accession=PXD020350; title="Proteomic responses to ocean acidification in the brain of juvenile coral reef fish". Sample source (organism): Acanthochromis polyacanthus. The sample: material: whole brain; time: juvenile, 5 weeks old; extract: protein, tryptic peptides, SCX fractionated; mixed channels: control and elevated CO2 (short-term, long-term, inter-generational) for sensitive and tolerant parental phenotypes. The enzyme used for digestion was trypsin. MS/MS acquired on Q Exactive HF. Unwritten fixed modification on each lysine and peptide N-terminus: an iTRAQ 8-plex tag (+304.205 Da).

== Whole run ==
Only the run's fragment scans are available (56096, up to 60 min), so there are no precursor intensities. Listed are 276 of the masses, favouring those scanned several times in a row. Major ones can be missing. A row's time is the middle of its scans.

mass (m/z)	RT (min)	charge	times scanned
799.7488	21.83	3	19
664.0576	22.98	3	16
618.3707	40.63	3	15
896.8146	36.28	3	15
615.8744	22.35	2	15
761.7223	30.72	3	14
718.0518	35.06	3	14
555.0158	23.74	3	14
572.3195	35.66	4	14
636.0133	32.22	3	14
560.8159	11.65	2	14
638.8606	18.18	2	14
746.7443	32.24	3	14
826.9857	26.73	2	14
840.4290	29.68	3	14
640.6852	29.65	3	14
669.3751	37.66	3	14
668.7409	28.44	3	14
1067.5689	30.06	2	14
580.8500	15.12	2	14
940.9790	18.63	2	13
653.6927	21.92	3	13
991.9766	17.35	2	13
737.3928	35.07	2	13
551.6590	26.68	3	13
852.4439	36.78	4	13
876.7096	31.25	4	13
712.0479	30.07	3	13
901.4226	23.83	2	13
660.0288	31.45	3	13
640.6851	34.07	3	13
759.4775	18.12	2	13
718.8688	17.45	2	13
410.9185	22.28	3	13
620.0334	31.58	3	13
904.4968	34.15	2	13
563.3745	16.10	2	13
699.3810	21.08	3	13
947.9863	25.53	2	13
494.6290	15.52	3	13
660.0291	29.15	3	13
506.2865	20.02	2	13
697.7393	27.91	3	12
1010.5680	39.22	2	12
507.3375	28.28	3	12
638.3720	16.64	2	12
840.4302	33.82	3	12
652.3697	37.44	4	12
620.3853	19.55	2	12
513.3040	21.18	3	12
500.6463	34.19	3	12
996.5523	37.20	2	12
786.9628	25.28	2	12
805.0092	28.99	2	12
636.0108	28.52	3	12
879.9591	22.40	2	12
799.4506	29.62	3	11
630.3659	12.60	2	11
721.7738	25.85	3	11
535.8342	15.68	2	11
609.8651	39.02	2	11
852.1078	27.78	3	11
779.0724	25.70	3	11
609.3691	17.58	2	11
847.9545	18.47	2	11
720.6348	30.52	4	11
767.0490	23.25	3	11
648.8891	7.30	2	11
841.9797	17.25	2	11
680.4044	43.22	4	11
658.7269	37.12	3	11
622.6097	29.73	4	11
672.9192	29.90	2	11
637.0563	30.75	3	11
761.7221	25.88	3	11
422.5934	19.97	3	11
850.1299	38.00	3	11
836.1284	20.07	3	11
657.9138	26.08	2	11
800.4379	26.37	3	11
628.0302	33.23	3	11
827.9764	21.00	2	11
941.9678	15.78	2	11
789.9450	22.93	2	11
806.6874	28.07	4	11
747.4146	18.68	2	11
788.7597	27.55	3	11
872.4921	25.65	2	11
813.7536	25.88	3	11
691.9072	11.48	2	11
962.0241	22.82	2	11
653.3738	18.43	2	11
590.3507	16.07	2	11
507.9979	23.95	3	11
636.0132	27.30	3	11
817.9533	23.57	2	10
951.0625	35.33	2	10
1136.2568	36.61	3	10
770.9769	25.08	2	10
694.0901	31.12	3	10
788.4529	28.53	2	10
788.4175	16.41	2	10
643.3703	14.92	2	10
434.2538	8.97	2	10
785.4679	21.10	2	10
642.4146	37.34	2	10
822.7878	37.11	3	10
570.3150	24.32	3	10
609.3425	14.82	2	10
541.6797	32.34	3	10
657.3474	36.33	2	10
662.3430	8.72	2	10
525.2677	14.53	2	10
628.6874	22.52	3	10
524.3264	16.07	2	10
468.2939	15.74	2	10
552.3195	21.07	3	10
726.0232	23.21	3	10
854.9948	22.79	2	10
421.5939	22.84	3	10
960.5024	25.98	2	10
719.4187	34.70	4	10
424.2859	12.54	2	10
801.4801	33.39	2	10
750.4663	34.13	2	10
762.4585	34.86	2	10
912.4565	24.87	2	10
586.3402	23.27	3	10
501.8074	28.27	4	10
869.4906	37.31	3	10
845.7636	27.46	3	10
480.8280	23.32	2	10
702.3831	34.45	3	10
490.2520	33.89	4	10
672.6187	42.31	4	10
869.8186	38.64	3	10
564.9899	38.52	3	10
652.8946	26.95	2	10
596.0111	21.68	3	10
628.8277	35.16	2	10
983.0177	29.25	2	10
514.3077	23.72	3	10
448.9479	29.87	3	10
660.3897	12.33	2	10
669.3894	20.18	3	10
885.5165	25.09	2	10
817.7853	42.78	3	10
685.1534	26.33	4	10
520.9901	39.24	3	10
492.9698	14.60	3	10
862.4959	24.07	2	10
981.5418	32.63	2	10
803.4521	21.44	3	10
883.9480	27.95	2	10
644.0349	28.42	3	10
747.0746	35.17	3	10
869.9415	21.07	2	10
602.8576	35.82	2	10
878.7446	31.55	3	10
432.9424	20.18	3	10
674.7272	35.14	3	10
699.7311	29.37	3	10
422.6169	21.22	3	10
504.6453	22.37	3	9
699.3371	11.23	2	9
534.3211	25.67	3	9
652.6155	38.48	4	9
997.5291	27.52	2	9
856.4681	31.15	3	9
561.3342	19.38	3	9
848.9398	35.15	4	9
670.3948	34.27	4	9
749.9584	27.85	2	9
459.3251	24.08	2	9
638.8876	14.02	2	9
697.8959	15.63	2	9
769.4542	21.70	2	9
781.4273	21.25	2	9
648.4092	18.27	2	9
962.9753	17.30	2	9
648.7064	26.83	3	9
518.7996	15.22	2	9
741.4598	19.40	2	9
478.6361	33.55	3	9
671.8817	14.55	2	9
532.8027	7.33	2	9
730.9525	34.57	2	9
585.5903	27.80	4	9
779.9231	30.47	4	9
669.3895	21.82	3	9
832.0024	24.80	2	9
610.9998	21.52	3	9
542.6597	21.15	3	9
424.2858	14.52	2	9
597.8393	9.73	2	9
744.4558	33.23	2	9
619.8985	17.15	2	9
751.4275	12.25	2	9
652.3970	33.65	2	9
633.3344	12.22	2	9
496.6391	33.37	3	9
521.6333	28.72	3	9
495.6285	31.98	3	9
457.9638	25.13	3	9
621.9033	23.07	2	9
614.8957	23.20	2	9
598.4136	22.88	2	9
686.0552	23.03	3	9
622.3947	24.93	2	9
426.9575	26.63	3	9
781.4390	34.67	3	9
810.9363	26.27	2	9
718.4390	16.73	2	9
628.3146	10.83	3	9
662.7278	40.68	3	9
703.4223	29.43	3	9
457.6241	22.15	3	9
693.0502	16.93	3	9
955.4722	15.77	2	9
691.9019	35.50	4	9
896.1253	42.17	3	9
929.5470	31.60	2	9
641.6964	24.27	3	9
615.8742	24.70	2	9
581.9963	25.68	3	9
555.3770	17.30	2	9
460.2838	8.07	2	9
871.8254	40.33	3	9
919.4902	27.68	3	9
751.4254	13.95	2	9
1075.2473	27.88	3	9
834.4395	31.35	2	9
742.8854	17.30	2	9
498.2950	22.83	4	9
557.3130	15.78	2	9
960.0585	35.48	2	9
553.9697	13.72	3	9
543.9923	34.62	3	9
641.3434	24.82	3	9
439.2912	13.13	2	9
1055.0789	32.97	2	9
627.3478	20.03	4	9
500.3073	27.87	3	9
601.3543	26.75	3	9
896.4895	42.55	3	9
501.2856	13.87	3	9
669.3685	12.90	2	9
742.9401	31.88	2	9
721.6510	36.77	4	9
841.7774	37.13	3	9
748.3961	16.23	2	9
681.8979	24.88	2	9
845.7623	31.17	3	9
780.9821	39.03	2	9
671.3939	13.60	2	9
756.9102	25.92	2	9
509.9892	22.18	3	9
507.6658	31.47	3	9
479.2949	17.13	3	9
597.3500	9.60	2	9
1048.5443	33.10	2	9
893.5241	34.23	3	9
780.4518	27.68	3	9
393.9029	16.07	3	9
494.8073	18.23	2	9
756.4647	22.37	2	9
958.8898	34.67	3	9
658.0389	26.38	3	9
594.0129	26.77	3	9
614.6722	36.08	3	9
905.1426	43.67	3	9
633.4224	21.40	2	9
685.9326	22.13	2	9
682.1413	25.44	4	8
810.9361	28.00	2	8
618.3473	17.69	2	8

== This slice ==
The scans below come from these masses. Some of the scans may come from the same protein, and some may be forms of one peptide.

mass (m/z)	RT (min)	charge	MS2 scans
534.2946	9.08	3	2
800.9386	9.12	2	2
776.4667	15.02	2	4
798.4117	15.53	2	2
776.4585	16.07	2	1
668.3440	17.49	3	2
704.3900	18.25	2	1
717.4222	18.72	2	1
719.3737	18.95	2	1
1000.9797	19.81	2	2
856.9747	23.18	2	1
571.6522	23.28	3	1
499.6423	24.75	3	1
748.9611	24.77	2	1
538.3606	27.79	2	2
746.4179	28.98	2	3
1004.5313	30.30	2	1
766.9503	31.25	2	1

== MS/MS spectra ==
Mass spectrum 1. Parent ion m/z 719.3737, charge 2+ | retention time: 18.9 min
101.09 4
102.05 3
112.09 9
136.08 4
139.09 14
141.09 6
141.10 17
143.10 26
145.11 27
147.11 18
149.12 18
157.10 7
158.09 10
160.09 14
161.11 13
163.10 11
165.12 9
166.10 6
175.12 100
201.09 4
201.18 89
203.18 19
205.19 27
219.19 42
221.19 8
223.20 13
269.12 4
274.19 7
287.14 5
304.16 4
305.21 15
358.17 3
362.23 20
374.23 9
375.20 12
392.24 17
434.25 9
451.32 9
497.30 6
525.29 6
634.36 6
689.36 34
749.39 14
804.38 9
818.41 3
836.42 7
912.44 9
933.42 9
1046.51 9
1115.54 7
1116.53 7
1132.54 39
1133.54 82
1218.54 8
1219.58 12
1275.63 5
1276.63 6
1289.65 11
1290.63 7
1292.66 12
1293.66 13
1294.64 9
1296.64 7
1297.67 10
Peak assignments: 175.12 (y1+ +R), 304.16 (y2+ +E), 375.20 (y3+ +A), 689.36 (y6+ +SLN), 804.38 (y7+ +D), 933.42 (y8+ +E), 1046.51 (y9+ +L), 392.24 (b1+ +S), 749.39 (b4+ +LED), 836.42 (b5+ +S), 158.09 (y1-NH3+), 287.14 (y2-NH3+), 358.17 (y3-NH3+), 818.41 (b5-H2O+), 102.05 (imm(E)), 112.09 (imm(R-NH3))
Interpretation: SLEDSLNAER
Assignment confidence: 99%

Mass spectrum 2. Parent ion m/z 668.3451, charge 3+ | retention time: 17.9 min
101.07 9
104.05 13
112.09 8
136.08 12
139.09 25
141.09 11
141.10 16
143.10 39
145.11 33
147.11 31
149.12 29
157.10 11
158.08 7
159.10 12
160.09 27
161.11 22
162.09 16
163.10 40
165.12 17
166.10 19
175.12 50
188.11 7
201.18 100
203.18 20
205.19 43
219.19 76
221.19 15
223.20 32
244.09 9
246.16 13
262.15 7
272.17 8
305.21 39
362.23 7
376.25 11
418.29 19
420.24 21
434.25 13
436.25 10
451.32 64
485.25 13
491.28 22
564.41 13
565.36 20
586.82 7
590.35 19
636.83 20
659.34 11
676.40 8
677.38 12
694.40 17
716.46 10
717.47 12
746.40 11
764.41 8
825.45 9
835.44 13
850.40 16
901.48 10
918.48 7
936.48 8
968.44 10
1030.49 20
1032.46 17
Peak assignments: 451.32 (y1+ +K), 565.36 (y2+ +N), 694.40 (y3+ +E), 825.45 (y4+ +M), 420.24 (b1+ +D), 491.28 (b2+ +A), 590.35 (b3+ +V), 677.38 (b4+ +S), 764.41 (b5+ +S), 835.44 (b6+ +A), 936.48 (b7+ +T), 676.40 (y3-H2O+), 746.40 (b5-H2O+), 918.48 (b7-H2O+), 101.07 (imm(Q)), 104.05 (imm(M)), 305.21 (tag ion)
Interpretation: DAVSSATNQMENK
Assignment confidence: 99%

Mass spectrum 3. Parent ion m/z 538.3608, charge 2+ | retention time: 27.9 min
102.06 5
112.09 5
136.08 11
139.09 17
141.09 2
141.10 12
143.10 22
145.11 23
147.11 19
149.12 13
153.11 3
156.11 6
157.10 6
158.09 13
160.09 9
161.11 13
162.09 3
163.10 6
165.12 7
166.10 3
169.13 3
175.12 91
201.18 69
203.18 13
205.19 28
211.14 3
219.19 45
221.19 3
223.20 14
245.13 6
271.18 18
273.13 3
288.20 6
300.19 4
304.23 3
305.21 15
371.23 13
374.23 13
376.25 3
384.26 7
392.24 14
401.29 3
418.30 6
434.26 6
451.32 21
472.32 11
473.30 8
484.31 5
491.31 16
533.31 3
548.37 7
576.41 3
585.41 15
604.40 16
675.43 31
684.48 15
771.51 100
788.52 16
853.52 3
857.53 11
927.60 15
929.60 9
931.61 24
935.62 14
Peak assignments: 175.12 (y1+ +R), 288.20 (y2+ +L), 401.29 (y3+ +L), 472.32 (y4+ +A), 585.41 (y5+ +I), 684.48 (y6+ +V), 392.24 (b1+ +S), 491.31 (b2+ +V), 604.40 (b3+ +I), 675.43 (b4+ +A), 788.52 (b5+ +L), 158.09 (y1-NH3+), 271.18 (y2-NH3+), 384.26 (y3-NH3+), 473.30 (b2-H2O+), 576.41 (a3+), 112.09 (imm(R-NH3)), 305.21 (tag ion)
Interpretation: SVIALLR
Assignment confidence: 99%

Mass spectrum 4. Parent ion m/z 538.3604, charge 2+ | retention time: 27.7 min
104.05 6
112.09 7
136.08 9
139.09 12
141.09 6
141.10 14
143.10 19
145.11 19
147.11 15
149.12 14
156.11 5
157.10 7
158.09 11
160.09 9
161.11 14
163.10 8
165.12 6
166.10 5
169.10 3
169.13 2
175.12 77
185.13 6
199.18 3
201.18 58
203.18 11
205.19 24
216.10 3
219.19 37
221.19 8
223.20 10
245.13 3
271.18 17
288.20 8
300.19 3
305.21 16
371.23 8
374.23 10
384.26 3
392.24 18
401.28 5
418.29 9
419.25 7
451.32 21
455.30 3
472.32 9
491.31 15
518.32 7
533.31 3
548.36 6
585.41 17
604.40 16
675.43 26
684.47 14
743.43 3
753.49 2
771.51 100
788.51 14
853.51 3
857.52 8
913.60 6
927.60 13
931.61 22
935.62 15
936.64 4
Same precursor as scan 3 and at about the same time. The peaks in common include scan 3's b4+, b5+, y1+, y2+, y3+, y4+, y5+ and y6+.
Peak assignments: 175.12 (y1+ +R), 288.20 (y2+ +L), 401.28 (y3+ +L), 472.32 (y4+ +A), 585.41 (y5+ +I), 684.47 (y6+ +V), 392.24 (b1+ +S), 491.31 (b2+ +V), 604.40 (b3+ +I), 675.43 (b4+ +A), 788.51 (b5+ +L), 158.09 (y1-NH3+), 271.18 (y2-NH3+), 384.26 (y3-NH3+), 455.30 (y4-NH3+), 112.09 (imm(R-NH3)), 305.21 (tag ion)
Interpretation: SVIALLR
Assignment confidence: 99%

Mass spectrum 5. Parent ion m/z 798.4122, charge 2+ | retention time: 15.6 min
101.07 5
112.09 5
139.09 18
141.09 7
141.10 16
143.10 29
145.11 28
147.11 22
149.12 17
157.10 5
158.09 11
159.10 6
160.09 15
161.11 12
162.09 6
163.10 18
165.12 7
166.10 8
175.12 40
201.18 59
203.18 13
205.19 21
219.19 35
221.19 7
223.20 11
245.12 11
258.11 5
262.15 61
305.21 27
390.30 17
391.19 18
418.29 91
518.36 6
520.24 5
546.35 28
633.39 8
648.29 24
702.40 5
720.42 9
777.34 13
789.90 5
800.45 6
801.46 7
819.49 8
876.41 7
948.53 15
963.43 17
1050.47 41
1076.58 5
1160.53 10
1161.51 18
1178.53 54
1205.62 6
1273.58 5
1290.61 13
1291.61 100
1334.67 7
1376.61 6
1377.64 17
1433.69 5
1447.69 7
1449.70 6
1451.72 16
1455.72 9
Peak assignments: 175.12 (y1+ +R), 262.15 (y2+ +S), 391.19 (y3+ +E), 520.24 (y4+ +E), 648.29 (y5+ +Q), 777.34 (y6+ +E), 876.41 (y7+ +V), 963.43 (y8+ +S), 1050.47 (y9+ +S), 1178.53 (y10+ +Q), 418.29 (b1+ +L), 546.35 (b2+ +Q), 633.39 (b3+ +S), 720.42 (b4+ +S), 819.49 (b5+ +V), 948.53 (b6+ +E), 1205.62 (b8+ +QE), 1334.67 (b9+ +E), 158.09 (y1-NH3+), 245.12 (y2-NH3+), 1160.53 (y10-H2O+), 1161.51 (y10-NH3+), 702.40 (b4-H2O+), 390.30 (a1+), 518.36 (a2+), 789.90 (prec-NH3++), 258.11 (int(EQ)), 101.07 (imm(Q)), 112.09 (imm(R-NH3)), 305.21 (tag ion)
Interpretation: LQSSVEQEESR
Assignment confidence: 99%

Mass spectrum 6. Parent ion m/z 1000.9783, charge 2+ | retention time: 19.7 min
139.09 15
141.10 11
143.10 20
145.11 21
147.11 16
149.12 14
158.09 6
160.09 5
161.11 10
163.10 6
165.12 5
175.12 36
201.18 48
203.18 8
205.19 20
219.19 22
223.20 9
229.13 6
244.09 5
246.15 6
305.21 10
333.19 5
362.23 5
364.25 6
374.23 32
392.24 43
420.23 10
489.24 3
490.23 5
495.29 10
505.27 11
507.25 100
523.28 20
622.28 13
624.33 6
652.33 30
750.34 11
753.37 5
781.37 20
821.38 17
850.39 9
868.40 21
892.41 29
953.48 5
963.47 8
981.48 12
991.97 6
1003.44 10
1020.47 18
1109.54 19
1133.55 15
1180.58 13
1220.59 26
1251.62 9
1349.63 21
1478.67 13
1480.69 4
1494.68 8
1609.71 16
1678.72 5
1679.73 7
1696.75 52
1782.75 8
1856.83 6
Peak assignments: 175.12 (y1+ +R), 246.15 (y2+ +A), 333.19 (y3+ +S), 420.23 (y4+ +S), 507.25 (y5+ +S), 622.28 (y6+ +D), 750.34 (y7+ +Q), 821.38 (y8+ +A), 892.41 (y9+ +A), 1020.47 (y10+ +Q), 1133.55 (y11+ +L), 1220.59 (y12+ +S), 1349.63 (y13+ +E), 1478.67 (y14+ +E), 1609.71 (y15+ +M), 392.24 (b1+ +S), 523.28 (b2+ +M), 652.33 (b3+ +E), 781.37 (b4+ +E), 868.40 (b5+ +S), 981.48 (b6+ +L), 1109.54 (b7+ +Q), 1180.58 (b8+ +A), 1251.62 (b9+ +A), 158.09 (y1-NH3+), 229.13 (y2-NH3+), 489.24 (y5-H2O+), 490.23 (y5-NH3+), 1003.44 (y10-NH3+), 505.27 (b2-H2O+), 850.39 (b5-H2O+), 963.47 (b6-H2O+), 364.25 (a1+), 495.29 (a2+), 624.33 (a3+), 753.37 (a4+), 991.97 (prec-H2O++), 244.09 (int(QD))
Interpretation: SMEESLQAAQDSSSAR
Assignment confidence: 99%

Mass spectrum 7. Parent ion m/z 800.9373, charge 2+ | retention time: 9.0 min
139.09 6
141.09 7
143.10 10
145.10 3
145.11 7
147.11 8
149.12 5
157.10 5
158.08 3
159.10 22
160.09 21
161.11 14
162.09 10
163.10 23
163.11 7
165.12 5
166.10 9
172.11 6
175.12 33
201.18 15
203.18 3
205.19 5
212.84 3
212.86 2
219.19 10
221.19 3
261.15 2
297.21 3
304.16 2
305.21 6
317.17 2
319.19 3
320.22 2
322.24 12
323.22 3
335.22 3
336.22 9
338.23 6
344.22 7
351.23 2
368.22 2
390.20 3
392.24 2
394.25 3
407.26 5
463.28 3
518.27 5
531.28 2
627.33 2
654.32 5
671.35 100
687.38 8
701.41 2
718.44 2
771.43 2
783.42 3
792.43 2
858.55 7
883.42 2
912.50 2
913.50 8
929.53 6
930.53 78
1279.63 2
Peak assignments: 175.12 (y1+ +R), 304.16 (y2+ +E), 671.35 (y6+), 883.42 (y8+ +PD), 392.24 (b1+ +S), 463.28 (b2+ +A), 718.44 (b4+ +VR), 930.53 (b6+ +PD), 654.32 (y6-NH3+), 701.41 (b4-NH3+), 913.50 (b6-NH3+), 792.43 (prec-NH3++), 305.21 (tag ion)
Interpretation: SAVRPDPAAQER
Assignment confidence: 99%

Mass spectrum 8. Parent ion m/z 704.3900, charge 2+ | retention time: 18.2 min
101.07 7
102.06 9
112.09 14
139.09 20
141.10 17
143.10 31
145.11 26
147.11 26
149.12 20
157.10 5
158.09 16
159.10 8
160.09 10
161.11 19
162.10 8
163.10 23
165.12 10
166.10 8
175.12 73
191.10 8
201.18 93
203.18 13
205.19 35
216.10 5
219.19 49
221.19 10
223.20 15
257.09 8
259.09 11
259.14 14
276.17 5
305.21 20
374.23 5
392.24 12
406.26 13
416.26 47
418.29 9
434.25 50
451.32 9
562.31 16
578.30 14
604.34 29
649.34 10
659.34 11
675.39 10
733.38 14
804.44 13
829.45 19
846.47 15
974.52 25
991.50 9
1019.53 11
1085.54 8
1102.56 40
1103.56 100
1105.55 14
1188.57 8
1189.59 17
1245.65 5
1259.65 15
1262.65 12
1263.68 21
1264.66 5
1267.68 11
Peak assignments: 175.12 (y1+ +R), 276.17 (y2+ +T), 604.34 (y5+ +SQI), 733.38 (y6+ +E), 846.47 (y7+ +L), 974.52 (y8+ +Q), 434.25 (b1+ +E), 562.31 (b2+ +Q), 675.39 (b3+ +L), 804.44 (b4+ +E), 1019.53 (b6+ +SQ), 158.09 (y1-NH3+), 259.14 (y2-NH3+), 406.26 (a1+), 101.07 (imm(Q)), 102.06 (imm(E)), 112.09 (imm(R-NH3)), 305.21 (tag ion)
Interpretation: EQLESQITR
Assignment confidence: 99%

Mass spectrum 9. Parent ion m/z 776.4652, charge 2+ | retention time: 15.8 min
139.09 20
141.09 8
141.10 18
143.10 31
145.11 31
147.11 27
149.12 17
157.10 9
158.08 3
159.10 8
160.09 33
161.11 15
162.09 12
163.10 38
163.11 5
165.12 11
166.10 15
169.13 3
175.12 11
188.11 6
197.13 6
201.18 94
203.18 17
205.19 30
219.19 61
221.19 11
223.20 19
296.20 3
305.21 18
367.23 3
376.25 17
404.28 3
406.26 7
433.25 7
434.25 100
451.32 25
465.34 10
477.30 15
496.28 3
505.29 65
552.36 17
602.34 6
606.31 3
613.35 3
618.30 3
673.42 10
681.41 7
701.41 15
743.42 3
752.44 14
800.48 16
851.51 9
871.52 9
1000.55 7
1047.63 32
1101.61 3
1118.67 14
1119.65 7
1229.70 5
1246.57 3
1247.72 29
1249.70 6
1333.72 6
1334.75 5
Peak assignments: 451.32 (y1+ +K), 552.36 (y2+ +T), 681.41 (y3+ +E), 752.44 (y4+ +A), 851.51 (y5+ +V), 1047.63 (y7+ +PV), 1118.67 (y8+ +A), 434.25 (b1+ +E), 505.29 (b2+ +A), 602.34 (b3+ +P), 701.41 (b4+ +V), 800.48 (b5+ +V), 871.52 (b6+ +A), 1000.55 (b7+ +E), 1101.61 (b8+ +T), 406.26 (a1+), 477.30 (a2+), 673.42 (a4+), 296.20 (int(PVV)), 367.23 (int(APVV)), 305.21 (tag ion)
Interpretation: EAPVVAETK
Assignment confidence: 99%

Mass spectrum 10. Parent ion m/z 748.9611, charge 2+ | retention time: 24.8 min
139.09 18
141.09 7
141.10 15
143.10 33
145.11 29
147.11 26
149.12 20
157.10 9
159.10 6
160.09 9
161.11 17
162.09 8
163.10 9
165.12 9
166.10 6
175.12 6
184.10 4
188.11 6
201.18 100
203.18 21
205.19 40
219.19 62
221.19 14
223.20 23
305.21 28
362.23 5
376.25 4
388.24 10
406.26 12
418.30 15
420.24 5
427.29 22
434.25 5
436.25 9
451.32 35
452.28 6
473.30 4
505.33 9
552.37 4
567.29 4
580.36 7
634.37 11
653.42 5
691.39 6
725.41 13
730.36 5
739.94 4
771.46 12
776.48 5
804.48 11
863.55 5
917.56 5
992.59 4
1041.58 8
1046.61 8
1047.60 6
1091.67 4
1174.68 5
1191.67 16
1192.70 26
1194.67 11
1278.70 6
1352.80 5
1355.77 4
Peak assignments: 451.32 (y1+ +K), 580.36 (y2+ +E), 863.55 (y5+ +GLL), 992.59 (y6+ +E), 1091.67 (y7+ +V), 406.26 (b1+ +T), 505.33 (b2+ +V), 634.37 (b3+ +E), 691.39 (b4+ +G), 804.48 (b5+ +L), 917.56 (b6+ +L), 1046.61 (b7+ +E), 776.48 (a5+), 305.21 (tag ion)
Interpretation: TVEGLLEK
Assignment confidence: 90%

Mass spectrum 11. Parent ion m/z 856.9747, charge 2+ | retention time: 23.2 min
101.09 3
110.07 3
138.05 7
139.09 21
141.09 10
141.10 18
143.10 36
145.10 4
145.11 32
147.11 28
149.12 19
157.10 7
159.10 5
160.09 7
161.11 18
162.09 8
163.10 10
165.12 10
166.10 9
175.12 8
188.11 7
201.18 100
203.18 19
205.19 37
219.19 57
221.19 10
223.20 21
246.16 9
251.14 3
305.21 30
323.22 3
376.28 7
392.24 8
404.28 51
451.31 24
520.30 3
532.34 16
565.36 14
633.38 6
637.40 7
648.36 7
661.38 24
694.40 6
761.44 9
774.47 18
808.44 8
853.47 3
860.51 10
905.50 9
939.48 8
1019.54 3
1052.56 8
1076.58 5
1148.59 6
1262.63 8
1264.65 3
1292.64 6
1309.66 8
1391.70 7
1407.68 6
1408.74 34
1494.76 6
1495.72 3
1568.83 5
Peak assignments: 451.31 (y1+ +K), 565.36 (y2+ +N), 694.40 (y3+ +E), 808.44 (y4+ +N), 939.48 (y5+ +M), 1052.56 (y6+ +L), 1309.66 (y8+ +QE), 404.28 (b1+ +V), 532.34 (b2+ +Q), 661.38 (b3+ +E), 774.47 (b4+ +L), 905.50 (b5+ +M), 1019.54 (b6+ +N), 1148.59 (b7+ +E), 1262.63 (b8+ +N), 1292.64 (y8-NH3+), 376.28 (a1+), 633.38 (a3+), 305.21 (tag ion)
Interpretation: VQELMNENK
Assignment confidence: 99%

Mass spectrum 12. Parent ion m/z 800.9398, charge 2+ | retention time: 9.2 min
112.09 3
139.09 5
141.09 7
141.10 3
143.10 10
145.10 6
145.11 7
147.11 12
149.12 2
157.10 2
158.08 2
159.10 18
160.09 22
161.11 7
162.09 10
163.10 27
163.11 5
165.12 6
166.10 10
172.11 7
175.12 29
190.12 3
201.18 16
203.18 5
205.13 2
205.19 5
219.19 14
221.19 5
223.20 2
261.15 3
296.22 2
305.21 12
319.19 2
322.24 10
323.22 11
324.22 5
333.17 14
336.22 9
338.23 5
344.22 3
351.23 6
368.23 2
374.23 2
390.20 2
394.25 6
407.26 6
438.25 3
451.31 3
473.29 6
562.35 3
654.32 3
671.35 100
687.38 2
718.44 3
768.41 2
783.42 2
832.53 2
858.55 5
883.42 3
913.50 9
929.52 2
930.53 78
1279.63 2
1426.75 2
Same precursor as scan 7 and at about the same time. Recurring here: that scan's b4+, b6+, y1+, y6+ and y8+.
Peak assignments: 175.12 (y1+ +R), 671.35 (y6+), 883.42 (y8+ +PD), 562.35 (b3+ +SAV), 718.44 (b4+ +R), 930.53 (b6+ +PD), 1426.75 (b11+), 654.32 (y6-NH3+), 913.50 (b6-NH3+), 112.09 (imm(R-NH3)), 305.21 (tag ion)
Interpretation: SAVRPDPAAQER
Assignment confidence: 90%

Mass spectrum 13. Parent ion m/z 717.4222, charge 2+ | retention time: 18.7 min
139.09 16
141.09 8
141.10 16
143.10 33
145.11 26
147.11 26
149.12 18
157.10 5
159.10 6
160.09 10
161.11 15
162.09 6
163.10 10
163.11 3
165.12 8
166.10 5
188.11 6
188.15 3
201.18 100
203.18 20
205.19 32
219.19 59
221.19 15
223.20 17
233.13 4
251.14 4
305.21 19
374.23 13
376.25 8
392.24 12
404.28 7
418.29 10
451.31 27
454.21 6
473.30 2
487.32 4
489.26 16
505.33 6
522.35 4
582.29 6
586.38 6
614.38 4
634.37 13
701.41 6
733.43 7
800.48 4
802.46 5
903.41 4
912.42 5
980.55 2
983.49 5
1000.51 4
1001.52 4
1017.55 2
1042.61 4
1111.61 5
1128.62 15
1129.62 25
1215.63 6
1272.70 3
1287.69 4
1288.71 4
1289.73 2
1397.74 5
Peak assignments: 451.31 (y1+ +K), 614.38 (y2+ +Y), 701.41 (y3+ +S), 800.48 (y4+ +V), 1042.61 (y6+ +LE), 392.24 (b1+ +S), 505.33 (b2+ +L), 634.37 (b3+ +E), 733.43 (b4+ +V), 487.32 (b2-H2O+), 802.46 (b5-H2O+), 305.21 (tag ion)
Interpretation: SLEVSYK
Assignment confidence: 90%

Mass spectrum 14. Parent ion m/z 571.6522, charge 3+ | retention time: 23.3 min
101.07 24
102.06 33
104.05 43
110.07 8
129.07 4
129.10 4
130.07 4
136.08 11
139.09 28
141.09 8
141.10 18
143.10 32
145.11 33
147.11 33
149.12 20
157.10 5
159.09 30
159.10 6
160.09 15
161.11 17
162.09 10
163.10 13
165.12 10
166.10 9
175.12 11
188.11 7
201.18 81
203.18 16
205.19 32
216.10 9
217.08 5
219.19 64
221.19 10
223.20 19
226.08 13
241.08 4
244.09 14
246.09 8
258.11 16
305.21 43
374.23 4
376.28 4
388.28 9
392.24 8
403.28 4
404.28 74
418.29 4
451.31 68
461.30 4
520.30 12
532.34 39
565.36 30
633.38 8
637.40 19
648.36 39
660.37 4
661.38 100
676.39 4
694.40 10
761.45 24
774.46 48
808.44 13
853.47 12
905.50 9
Same neutral mass as scan 11, in a different charge state and at about the same time. The peaks in common include scan 11's b2+, b3+, b4+, b5+, y1+, y2+, y3+ and y4+.
Peak assignments: 451.31 (y1+ +K), 565.36 (y2+ +N), 694.40 (y3+ +E), 808.44 (y4+ +N), 404.28 (b1+ +V), 532.34 (b2+ +Q), 661.38 (b3+ +E), 774.46 (b4+ +L), 905.50 (b5+ +M), 676.39 (y3-H2O+), 376.28 (a1+), 633.38 (a3+), 101.07 (imm(Q)), 102.06 (imm(E)), 104.05 (imm(M)), 305.21 (tag ion)
Interpretation: VQELMNENK
Assignment confidence: 99%

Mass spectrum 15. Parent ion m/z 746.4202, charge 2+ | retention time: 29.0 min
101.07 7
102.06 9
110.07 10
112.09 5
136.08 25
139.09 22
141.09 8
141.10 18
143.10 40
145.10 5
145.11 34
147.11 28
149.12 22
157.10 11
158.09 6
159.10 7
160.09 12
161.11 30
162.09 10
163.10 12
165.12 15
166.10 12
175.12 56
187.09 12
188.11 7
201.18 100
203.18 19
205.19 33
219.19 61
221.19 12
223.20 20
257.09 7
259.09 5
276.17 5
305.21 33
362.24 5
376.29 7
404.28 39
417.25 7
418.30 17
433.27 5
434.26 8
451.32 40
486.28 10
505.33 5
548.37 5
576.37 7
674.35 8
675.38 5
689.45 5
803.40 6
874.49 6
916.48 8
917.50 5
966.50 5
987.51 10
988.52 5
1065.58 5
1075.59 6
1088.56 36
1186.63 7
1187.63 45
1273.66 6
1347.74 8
Peak assignments: 175.12 (y1+ +R), 417.25 (y3+ +IE), 674.35 (y5+ +QE), 803.40 (y6+ +E), 916.48 (y7+ +L), 987.51 (y8+ +A), 1088.56 (y9+ +T), 404.28 (b1+ +V), 505.33 (b2+ +T), 576.37 (b3+ +A), 689.45 (b4+ +L), 1075.59 (b7+ +EQE), 158.09 (y1-NH3+), 376.29 (a1+), 548.37 (a3+), 101.07 (imm(Q)), 102.06 (imm(E)), 112.09 (imm(R-NH3))
Interpretation: VTALEQEIER
Assignment confidence: 99%

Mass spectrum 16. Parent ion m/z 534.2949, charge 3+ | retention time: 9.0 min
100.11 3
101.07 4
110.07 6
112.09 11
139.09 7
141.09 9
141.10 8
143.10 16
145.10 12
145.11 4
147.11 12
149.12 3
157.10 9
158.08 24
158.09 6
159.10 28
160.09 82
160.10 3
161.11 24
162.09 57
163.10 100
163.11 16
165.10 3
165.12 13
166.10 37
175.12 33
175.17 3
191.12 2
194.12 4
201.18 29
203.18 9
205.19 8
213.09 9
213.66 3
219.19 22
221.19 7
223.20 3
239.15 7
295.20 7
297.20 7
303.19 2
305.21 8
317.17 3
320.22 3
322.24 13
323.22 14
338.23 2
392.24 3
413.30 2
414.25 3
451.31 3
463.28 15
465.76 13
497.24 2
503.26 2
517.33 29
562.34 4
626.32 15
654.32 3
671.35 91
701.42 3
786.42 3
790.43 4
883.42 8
Same neutral mass as scan 12, in a different charge state and at about the same time. Recurring here: scan 12's b3+, y1+, y6+ and y8+.
Peak assignments: 175.12 (y1+ +R), 503.26 (y4+ +AQE), 671.35 (y6+ +PA), 883.42 (y8+ +PD), 392.24 (b1+ +S), 463.28 (b2+ +A), 562.34 (b3+ +V), 465.76 (b6++ +RPD), 158.09 (y1-NH3+), 654.32 (y6-NH3+), 701.42 (b4-NH3+), 101.07 (imm(Q)), 112.09 (imm(R-NH3))
Interpretation: SAVRPDPAAQER
Assignment confidence: 99%

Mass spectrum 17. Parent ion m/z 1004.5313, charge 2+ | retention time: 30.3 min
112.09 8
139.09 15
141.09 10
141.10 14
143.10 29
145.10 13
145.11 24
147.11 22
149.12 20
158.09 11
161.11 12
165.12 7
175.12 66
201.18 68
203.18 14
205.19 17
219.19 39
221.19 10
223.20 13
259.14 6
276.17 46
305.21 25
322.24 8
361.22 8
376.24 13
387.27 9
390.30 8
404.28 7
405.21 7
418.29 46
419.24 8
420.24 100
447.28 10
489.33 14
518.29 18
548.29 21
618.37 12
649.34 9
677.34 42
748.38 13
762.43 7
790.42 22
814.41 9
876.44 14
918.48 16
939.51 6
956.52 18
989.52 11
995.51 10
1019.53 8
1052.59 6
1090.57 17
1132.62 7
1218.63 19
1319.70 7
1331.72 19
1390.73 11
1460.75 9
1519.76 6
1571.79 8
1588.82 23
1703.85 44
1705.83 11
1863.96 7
Peak assignments: 175.12 (y1+ +R), 276.17 (y2+ +T), 405.21 (y3+ +E), 518.29 (y4+ +L), 748.38 (y6+ +TE), 876.44 (y7+ +Q), 989.52 (y8+ +L), 1090.57 (y9+ +T), 1218.63 (y10+ +Q), 1331.72 (y11+ +I), 1460.75 (y12+ +E), 1588.82 (y13+ +Q), 420.24 (b1+ +D), 548.29 (b2+ +Q), 677.34 (b3+ +E), 790.42 (b4+ +I), 918.48 (b5+ +Q), 1019.53 (b6+ +T), 1132.62 (b7+ +L), 158.09 (y1-NH3+), 259.14 (y2-NH3+), 1571.79 (y13-NH3+), 649.34 (a3+), 762.43 (a4+), 995.51 (prec-H2O++), 112.09 (imm(R-NH3)), 305.21 (tag ion)
Interpretation: DQEIQTLQTELETR
Assignment confidence: 99%
Probably mixed in: IAEASYLPTQQDVLR, 2+, precursor 1004.55. Ions: 387.27 (y3+), 489.33 (b2+), 618.37 (b3+), 939.51 (b6+), 956.52 (y8+), 1052.59 (b7+), 1319.70 (y11+), 1390.73 (y12+), 1519.76 (y13+)

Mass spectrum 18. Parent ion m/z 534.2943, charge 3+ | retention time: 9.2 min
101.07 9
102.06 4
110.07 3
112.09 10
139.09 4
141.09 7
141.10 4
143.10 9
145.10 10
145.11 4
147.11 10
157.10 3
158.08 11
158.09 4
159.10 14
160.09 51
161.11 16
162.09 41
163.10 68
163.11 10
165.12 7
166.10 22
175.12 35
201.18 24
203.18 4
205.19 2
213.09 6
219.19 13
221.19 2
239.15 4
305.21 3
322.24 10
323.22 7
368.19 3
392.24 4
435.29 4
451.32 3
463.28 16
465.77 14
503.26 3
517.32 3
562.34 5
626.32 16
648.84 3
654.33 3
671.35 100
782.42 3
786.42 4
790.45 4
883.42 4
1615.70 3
The same neutral mass as scan 7, at another charge and at about the same time. Recurring here: that scan's b1+, b2+, y1+, y6+ and y8+.
Peak assignments: 175.12 (y1+ +R), 503.26 (y4+ +AQE), 671.35 (y6+ +PA), 883.42 (y8+ +PD), 392.24 (b1+ +S), 463.28 (b2+ +A), 562.34 (b3+ +V), 465.77 (b6++ +RPD), 158.09 (y1-NH3+), 654.33 (y6-NH3+), 435.29 (a2+), 368.19 (int(PAAQ)), 101.07 (imm(Q)), 102.06 (imm(E)), 112.09 (imm(R-NH3)), 305.21 (tag ion)
Interpretation: SAVRPDPAAQER
Assignment confidence: 99%

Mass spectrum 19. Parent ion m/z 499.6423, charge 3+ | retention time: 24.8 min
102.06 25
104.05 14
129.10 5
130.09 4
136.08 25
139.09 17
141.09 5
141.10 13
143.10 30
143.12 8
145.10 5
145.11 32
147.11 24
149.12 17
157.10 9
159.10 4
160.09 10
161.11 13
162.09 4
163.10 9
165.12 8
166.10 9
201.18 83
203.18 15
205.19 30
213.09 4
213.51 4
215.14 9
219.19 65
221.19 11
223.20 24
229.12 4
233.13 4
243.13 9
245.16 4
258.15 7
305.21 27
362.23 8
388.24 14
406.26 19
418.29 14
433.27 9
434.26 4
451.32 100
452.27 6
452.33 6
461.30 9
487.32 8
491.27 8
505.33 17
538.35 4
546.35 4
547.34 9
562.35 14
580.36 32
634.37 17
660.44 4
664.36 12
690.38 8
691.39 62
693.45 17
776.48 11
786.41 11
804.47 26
Same neutral mass as scan 10, at another charge and at about the same time. Recurring here: that scan's b1+, b2+, b3+, b4+, b5+, y1+ and y2+.
Peak assignments: 451.32 (y1+ +K), 580.36 (y2+ +E), 693.45 (y3+ +L), 406.26 (b1+ +T), 505.33 (b2+ +V), 634.37 (b3+ +E), 691.39 (b4+ +G), 804.47 (b5+ +L), 562.35 (y2-H2O+), 487.32 (b2-H2O+), 776.48 (a5+), 102.06 (imm(E)), 305.21 (tag ion)
Interpretation: TVEGLLEK
Assignment confidence: 99%

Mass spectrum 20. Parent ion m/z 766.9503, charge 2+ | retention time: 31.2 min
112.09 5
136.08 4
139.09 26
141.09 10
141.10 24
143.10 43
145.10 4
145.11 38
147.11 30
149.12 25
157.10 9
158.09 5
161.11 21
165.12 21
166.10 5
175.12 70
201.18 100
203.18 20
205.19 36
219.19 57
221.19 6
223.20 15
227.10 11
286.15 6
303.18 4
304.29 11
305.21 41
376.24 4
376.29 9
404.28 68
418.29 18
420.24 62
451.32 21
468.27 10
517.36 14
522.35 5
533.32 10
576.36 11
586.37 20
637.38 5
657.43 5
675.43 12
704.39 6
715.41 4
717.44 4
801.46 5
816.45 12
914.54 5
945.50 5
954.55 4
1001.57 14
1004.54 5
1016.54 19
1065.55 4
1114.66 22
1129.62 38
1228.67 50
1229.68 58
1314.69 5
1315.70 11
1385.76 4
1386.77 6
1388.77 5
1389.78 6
Peak assignments: 175.12 (y1+ +R), 303.18 (y2+ +Q), 586.37 (y5+ +GIL), 715.41 (y6+ +E), 816.45 (y7+ +T), 945.50 (y8+ +E), 1016.54 (y9+ +A), 1129.62 (y10+ +L), 404.28 (b1+ +V), 517.36 (b2+ +L), 717.44 (b4+ +AE), 1004.54 (b7+ +TEG), 158.09 (y1-NH3+), 286.15 (y2-NH3+), 376.29 (a1+), 112.09 (imm(R-NH3)), 305.21 (tag ion)
Interpretation: VLAETEGILQR
Assignment confidence: 99%

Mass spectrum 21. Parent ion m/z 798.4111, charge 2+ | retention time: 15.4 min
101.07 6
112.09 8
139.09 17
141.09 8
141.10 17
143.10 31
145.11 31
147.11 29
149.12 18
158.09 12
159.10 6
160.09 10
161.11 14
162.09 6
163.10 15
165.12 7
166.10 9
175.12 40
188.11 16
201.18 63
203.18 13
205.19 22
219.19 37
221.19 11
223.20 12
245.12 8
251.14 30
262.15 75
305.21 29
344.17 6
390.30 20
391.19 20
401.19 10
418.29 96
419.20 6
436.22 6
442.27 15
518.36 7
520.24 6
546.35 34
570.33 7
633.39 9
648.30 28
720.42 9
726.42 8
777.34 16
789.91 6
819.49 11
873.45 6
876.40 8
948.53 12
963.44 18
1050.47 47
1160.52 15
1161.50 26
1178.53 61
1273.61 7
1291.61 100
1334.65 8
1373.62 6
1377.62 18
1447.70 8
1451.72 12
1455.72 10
The same precursor as scan 5 and at about the same time. Shared peaks include scan 5's y3+, y4+, y5+, y6+, y7+, y8+, y9+ and y10+.
Peak assignments: 175.12 (y1+ +R), 262.15 (y2+ +S), 391.19 (y3+ +E), 520.24 (y4+ +E), 648.30 (y5+ +Q), 777.34 (y6+ +E), 876.40 (y7+ +V), 963.44 (y8+ +S), 1050.47 (y9+ +S), 1178.53 (y10+ +Q), 418.29 (b1+ +L), 546.35 (b2+ +Q), 633.39 (b3+ +S), 720.42 (b4+ +S), 819.49 (b5+ +V), 948.53 (b6+ +E), 158.09 (y1-NH3+), 245.12 (y2-NH3+), 1160.52 (y10-H2O+), 1161.50 (y10-NH3+), 390.30 (a1+), 518.36 (a2+), 789.91 (prec-NH3++), 101.07 (imm(Q)), 112.09 (imm(R-NH3)), 305.21 (tag ion)
Interpretation: LQSSVEQEESR
Assignment confidence: 99%

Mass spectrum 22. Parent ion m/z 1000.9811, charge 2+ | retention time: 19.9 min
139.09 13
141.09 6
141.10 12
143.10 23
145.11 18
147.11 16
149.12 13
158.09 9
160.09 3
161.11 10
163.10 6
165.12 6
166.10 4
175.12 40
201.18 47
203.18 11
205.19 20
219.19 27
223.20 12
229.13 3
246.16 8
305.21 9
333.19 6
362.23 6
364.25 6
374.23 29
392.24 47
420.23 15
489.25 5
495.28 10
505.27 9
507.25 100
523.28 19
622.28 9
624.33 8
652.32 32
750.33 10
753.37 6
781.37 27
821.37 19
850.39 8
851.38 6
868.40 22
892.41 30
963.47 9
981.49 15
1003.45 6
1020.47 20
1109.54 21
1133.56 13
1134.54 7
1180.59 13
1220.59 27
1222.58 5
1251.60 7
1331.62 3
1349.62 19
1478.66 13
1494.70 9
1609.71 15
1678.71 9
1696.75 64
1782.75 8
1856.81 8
Same precursor as scan 6 and at about the same time. Recurring here: that scan's y8+, y9+, y10+, y11+, y12+, y13+, y14+ and y15+.
Peak assignments: 175.12 (y1+ +R), 246.16 (y2+ +A), 333.19 (y3+ +S), 507.25 (y5+ +SS), 622.28 (y6+ +D), 750.33 (y7+ +Q), 821.37 (y8+ +A), 892.41 (y9+ +A), 1020.47 (y10+ +Q), 1133.56 (y11+ +L), 1220.59 (y12+ +S), 1349.62 (y13+ +E), 1478.66 (y14+ +E), 1609.71 (y15+ +M), 392.24 (b1+ +S), 523.28 (b2+ +M), 652.32 (b3+ +E), 781.37 (b4+ +E), 868.40 (b5+ +S), 981.49 (b6+ +L), 1109.54 (b7+ +Q), 1180.59 (b8+ +A), 1251.60 (b9+ +A), 1494.70 (b11+ +QD), 158.09 (y1-NH3+), 229.13 (y2-NH3+), 489.25 (y5-H2O+), 1003.45 (y10-NH3+), 1331.62 (y13-H2O+), 505.27 (b2-H2O+), 850.39 (b5-H2O+), 963.47 (b6-H2O+), 364.25 (a1+), 495.28 (a2+), 624.33 (a3+), 305.21 (tag ion)
Interpretation: SMEESLQAAQDSSSAR
Assignment confidence: 99%

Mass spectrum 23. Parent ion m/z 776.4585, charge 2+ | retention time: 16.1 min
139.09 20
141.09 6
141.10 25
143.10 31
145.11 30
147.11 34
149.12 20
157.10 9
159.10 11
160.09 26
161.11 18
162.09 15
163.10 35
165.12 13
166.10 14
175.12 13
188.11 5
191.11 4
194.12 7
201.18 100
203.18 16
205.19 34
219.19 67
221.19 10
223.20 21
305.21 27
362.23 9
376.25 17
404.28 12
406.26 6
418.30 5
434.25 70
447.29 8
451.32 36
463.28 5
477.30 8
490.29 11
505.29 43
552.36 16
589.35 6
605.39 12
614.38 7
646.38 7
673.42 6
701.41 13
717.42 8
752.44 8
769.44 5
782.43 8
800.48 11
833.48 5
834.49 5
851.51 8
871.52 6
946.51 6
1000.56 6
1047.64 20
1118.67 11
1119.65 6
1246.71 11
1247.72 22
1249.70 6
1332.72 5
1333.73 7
Same precursor as scan 9 and at about the same time. Shared peaks include scan 9's b6+, b7+, y1+, y2+, y4+, y5+, y7+ and y8+.
Peak assignments: 451.32 (y1+ +K), 552.36 (y2+ +T), 752.44 (y4+ +AE), 851.51 (y5+ +V), 1047.64 (y7+ +PV), 1118.67 (y8+ +A), 434.25 (b1+ +E), 505.29 (b2+ +A), 701.41 (b4+ +PV), 800.48 (b5+ +V), 871.52 (b6+ +A), 1000.56 (b7+ +E), 834.49 (y5-NH3+), 406.26 (a1+), 477.30 (a2+), 673.42 (a4+), 305.21 (tag ion)
Interpretation: EAPVVAETK
Assignment confidence: 90%

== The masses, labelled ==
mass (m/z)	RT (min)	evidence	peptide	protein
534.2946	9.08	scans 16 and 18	SAVRPDPAAQER	Kinectin 1 (A0A3Q1G0Z5)
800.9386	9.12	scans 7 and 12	SAVRPDPAAQER	Kinectin 1 (A0A3Q1G0Z5)
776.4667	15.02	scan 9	EAPVVAETK	Kinectin 1 (A0A3Q1G0Z5)
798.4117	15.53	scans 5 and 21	LQSSVEQEESR	Kinectin 1 (A0A3Q1G0Z5)
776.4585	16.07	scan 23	EAPVVAETK	Kinectin 1 (A0A3Q1G0Z5)
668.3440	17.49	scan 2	DAVSSATNQMENK	Kinectin 1 (A0A3Q1G0Z5)
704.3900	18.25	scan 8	EQLESQITR	Kinectin 1 (A0A3Q1G0Z5)
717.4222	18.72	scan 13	SLEVSYK	Kinectin 1 (A0A3Q1G0Z5)
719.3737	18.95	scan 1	SLEDSLNAER	Kinectin 1 (A0A3Q1G0Z5)
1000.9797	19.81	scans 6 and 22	SMEESLQAAQDSSSAR	Kinectin 1 (A0A3Q1G0Z5)
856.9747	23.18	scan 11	VQELMNENK	Kinectin 1 (A0A3Q1G0Z5)
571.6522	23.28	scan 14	VQELMNENK	Kinectin 1 (A0A3Q1G0Z5)
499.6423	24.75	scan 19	TVEGLLEK	Kinectin 1 (A0A3Q1G0Z5)
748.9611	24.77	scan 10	TVEGLLEK	Kinectin 1 (A0A3Q1G0Z5)
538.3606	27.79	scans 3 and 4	SVIALLR	Kinectin 1 (A0A3Q1G0Z5)
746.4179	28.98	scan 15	VTALEQEIER	Kinectin 1 (A0A3Q1G0Z5)
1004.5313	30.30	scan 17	DQEIQTLQTELETR	Kinectin 1 (A0A3Q1G0Z5)
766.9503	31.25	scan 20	VLAETEGILQR	Kinectin 1 (A0A3Q1G0Z5)

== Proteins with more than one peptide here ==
- Scans 1, 2, 3, 4, 5, 6, 7, 8, 9, 10, 11, 12, 13, 14, 15, 16, 17, 18, 19, 20, 21, 22 and 23: 14 peptides of Kinectin 1 (A0A3Q1G0Z5). These scans cover residues 259-267, 357-363, 376-387, 463-471, 481-493, 528-534, 634-642, 688-697, 754-761, 820-835, 883-896, 1068-1089 and 1108-1117 of its 1288 residues.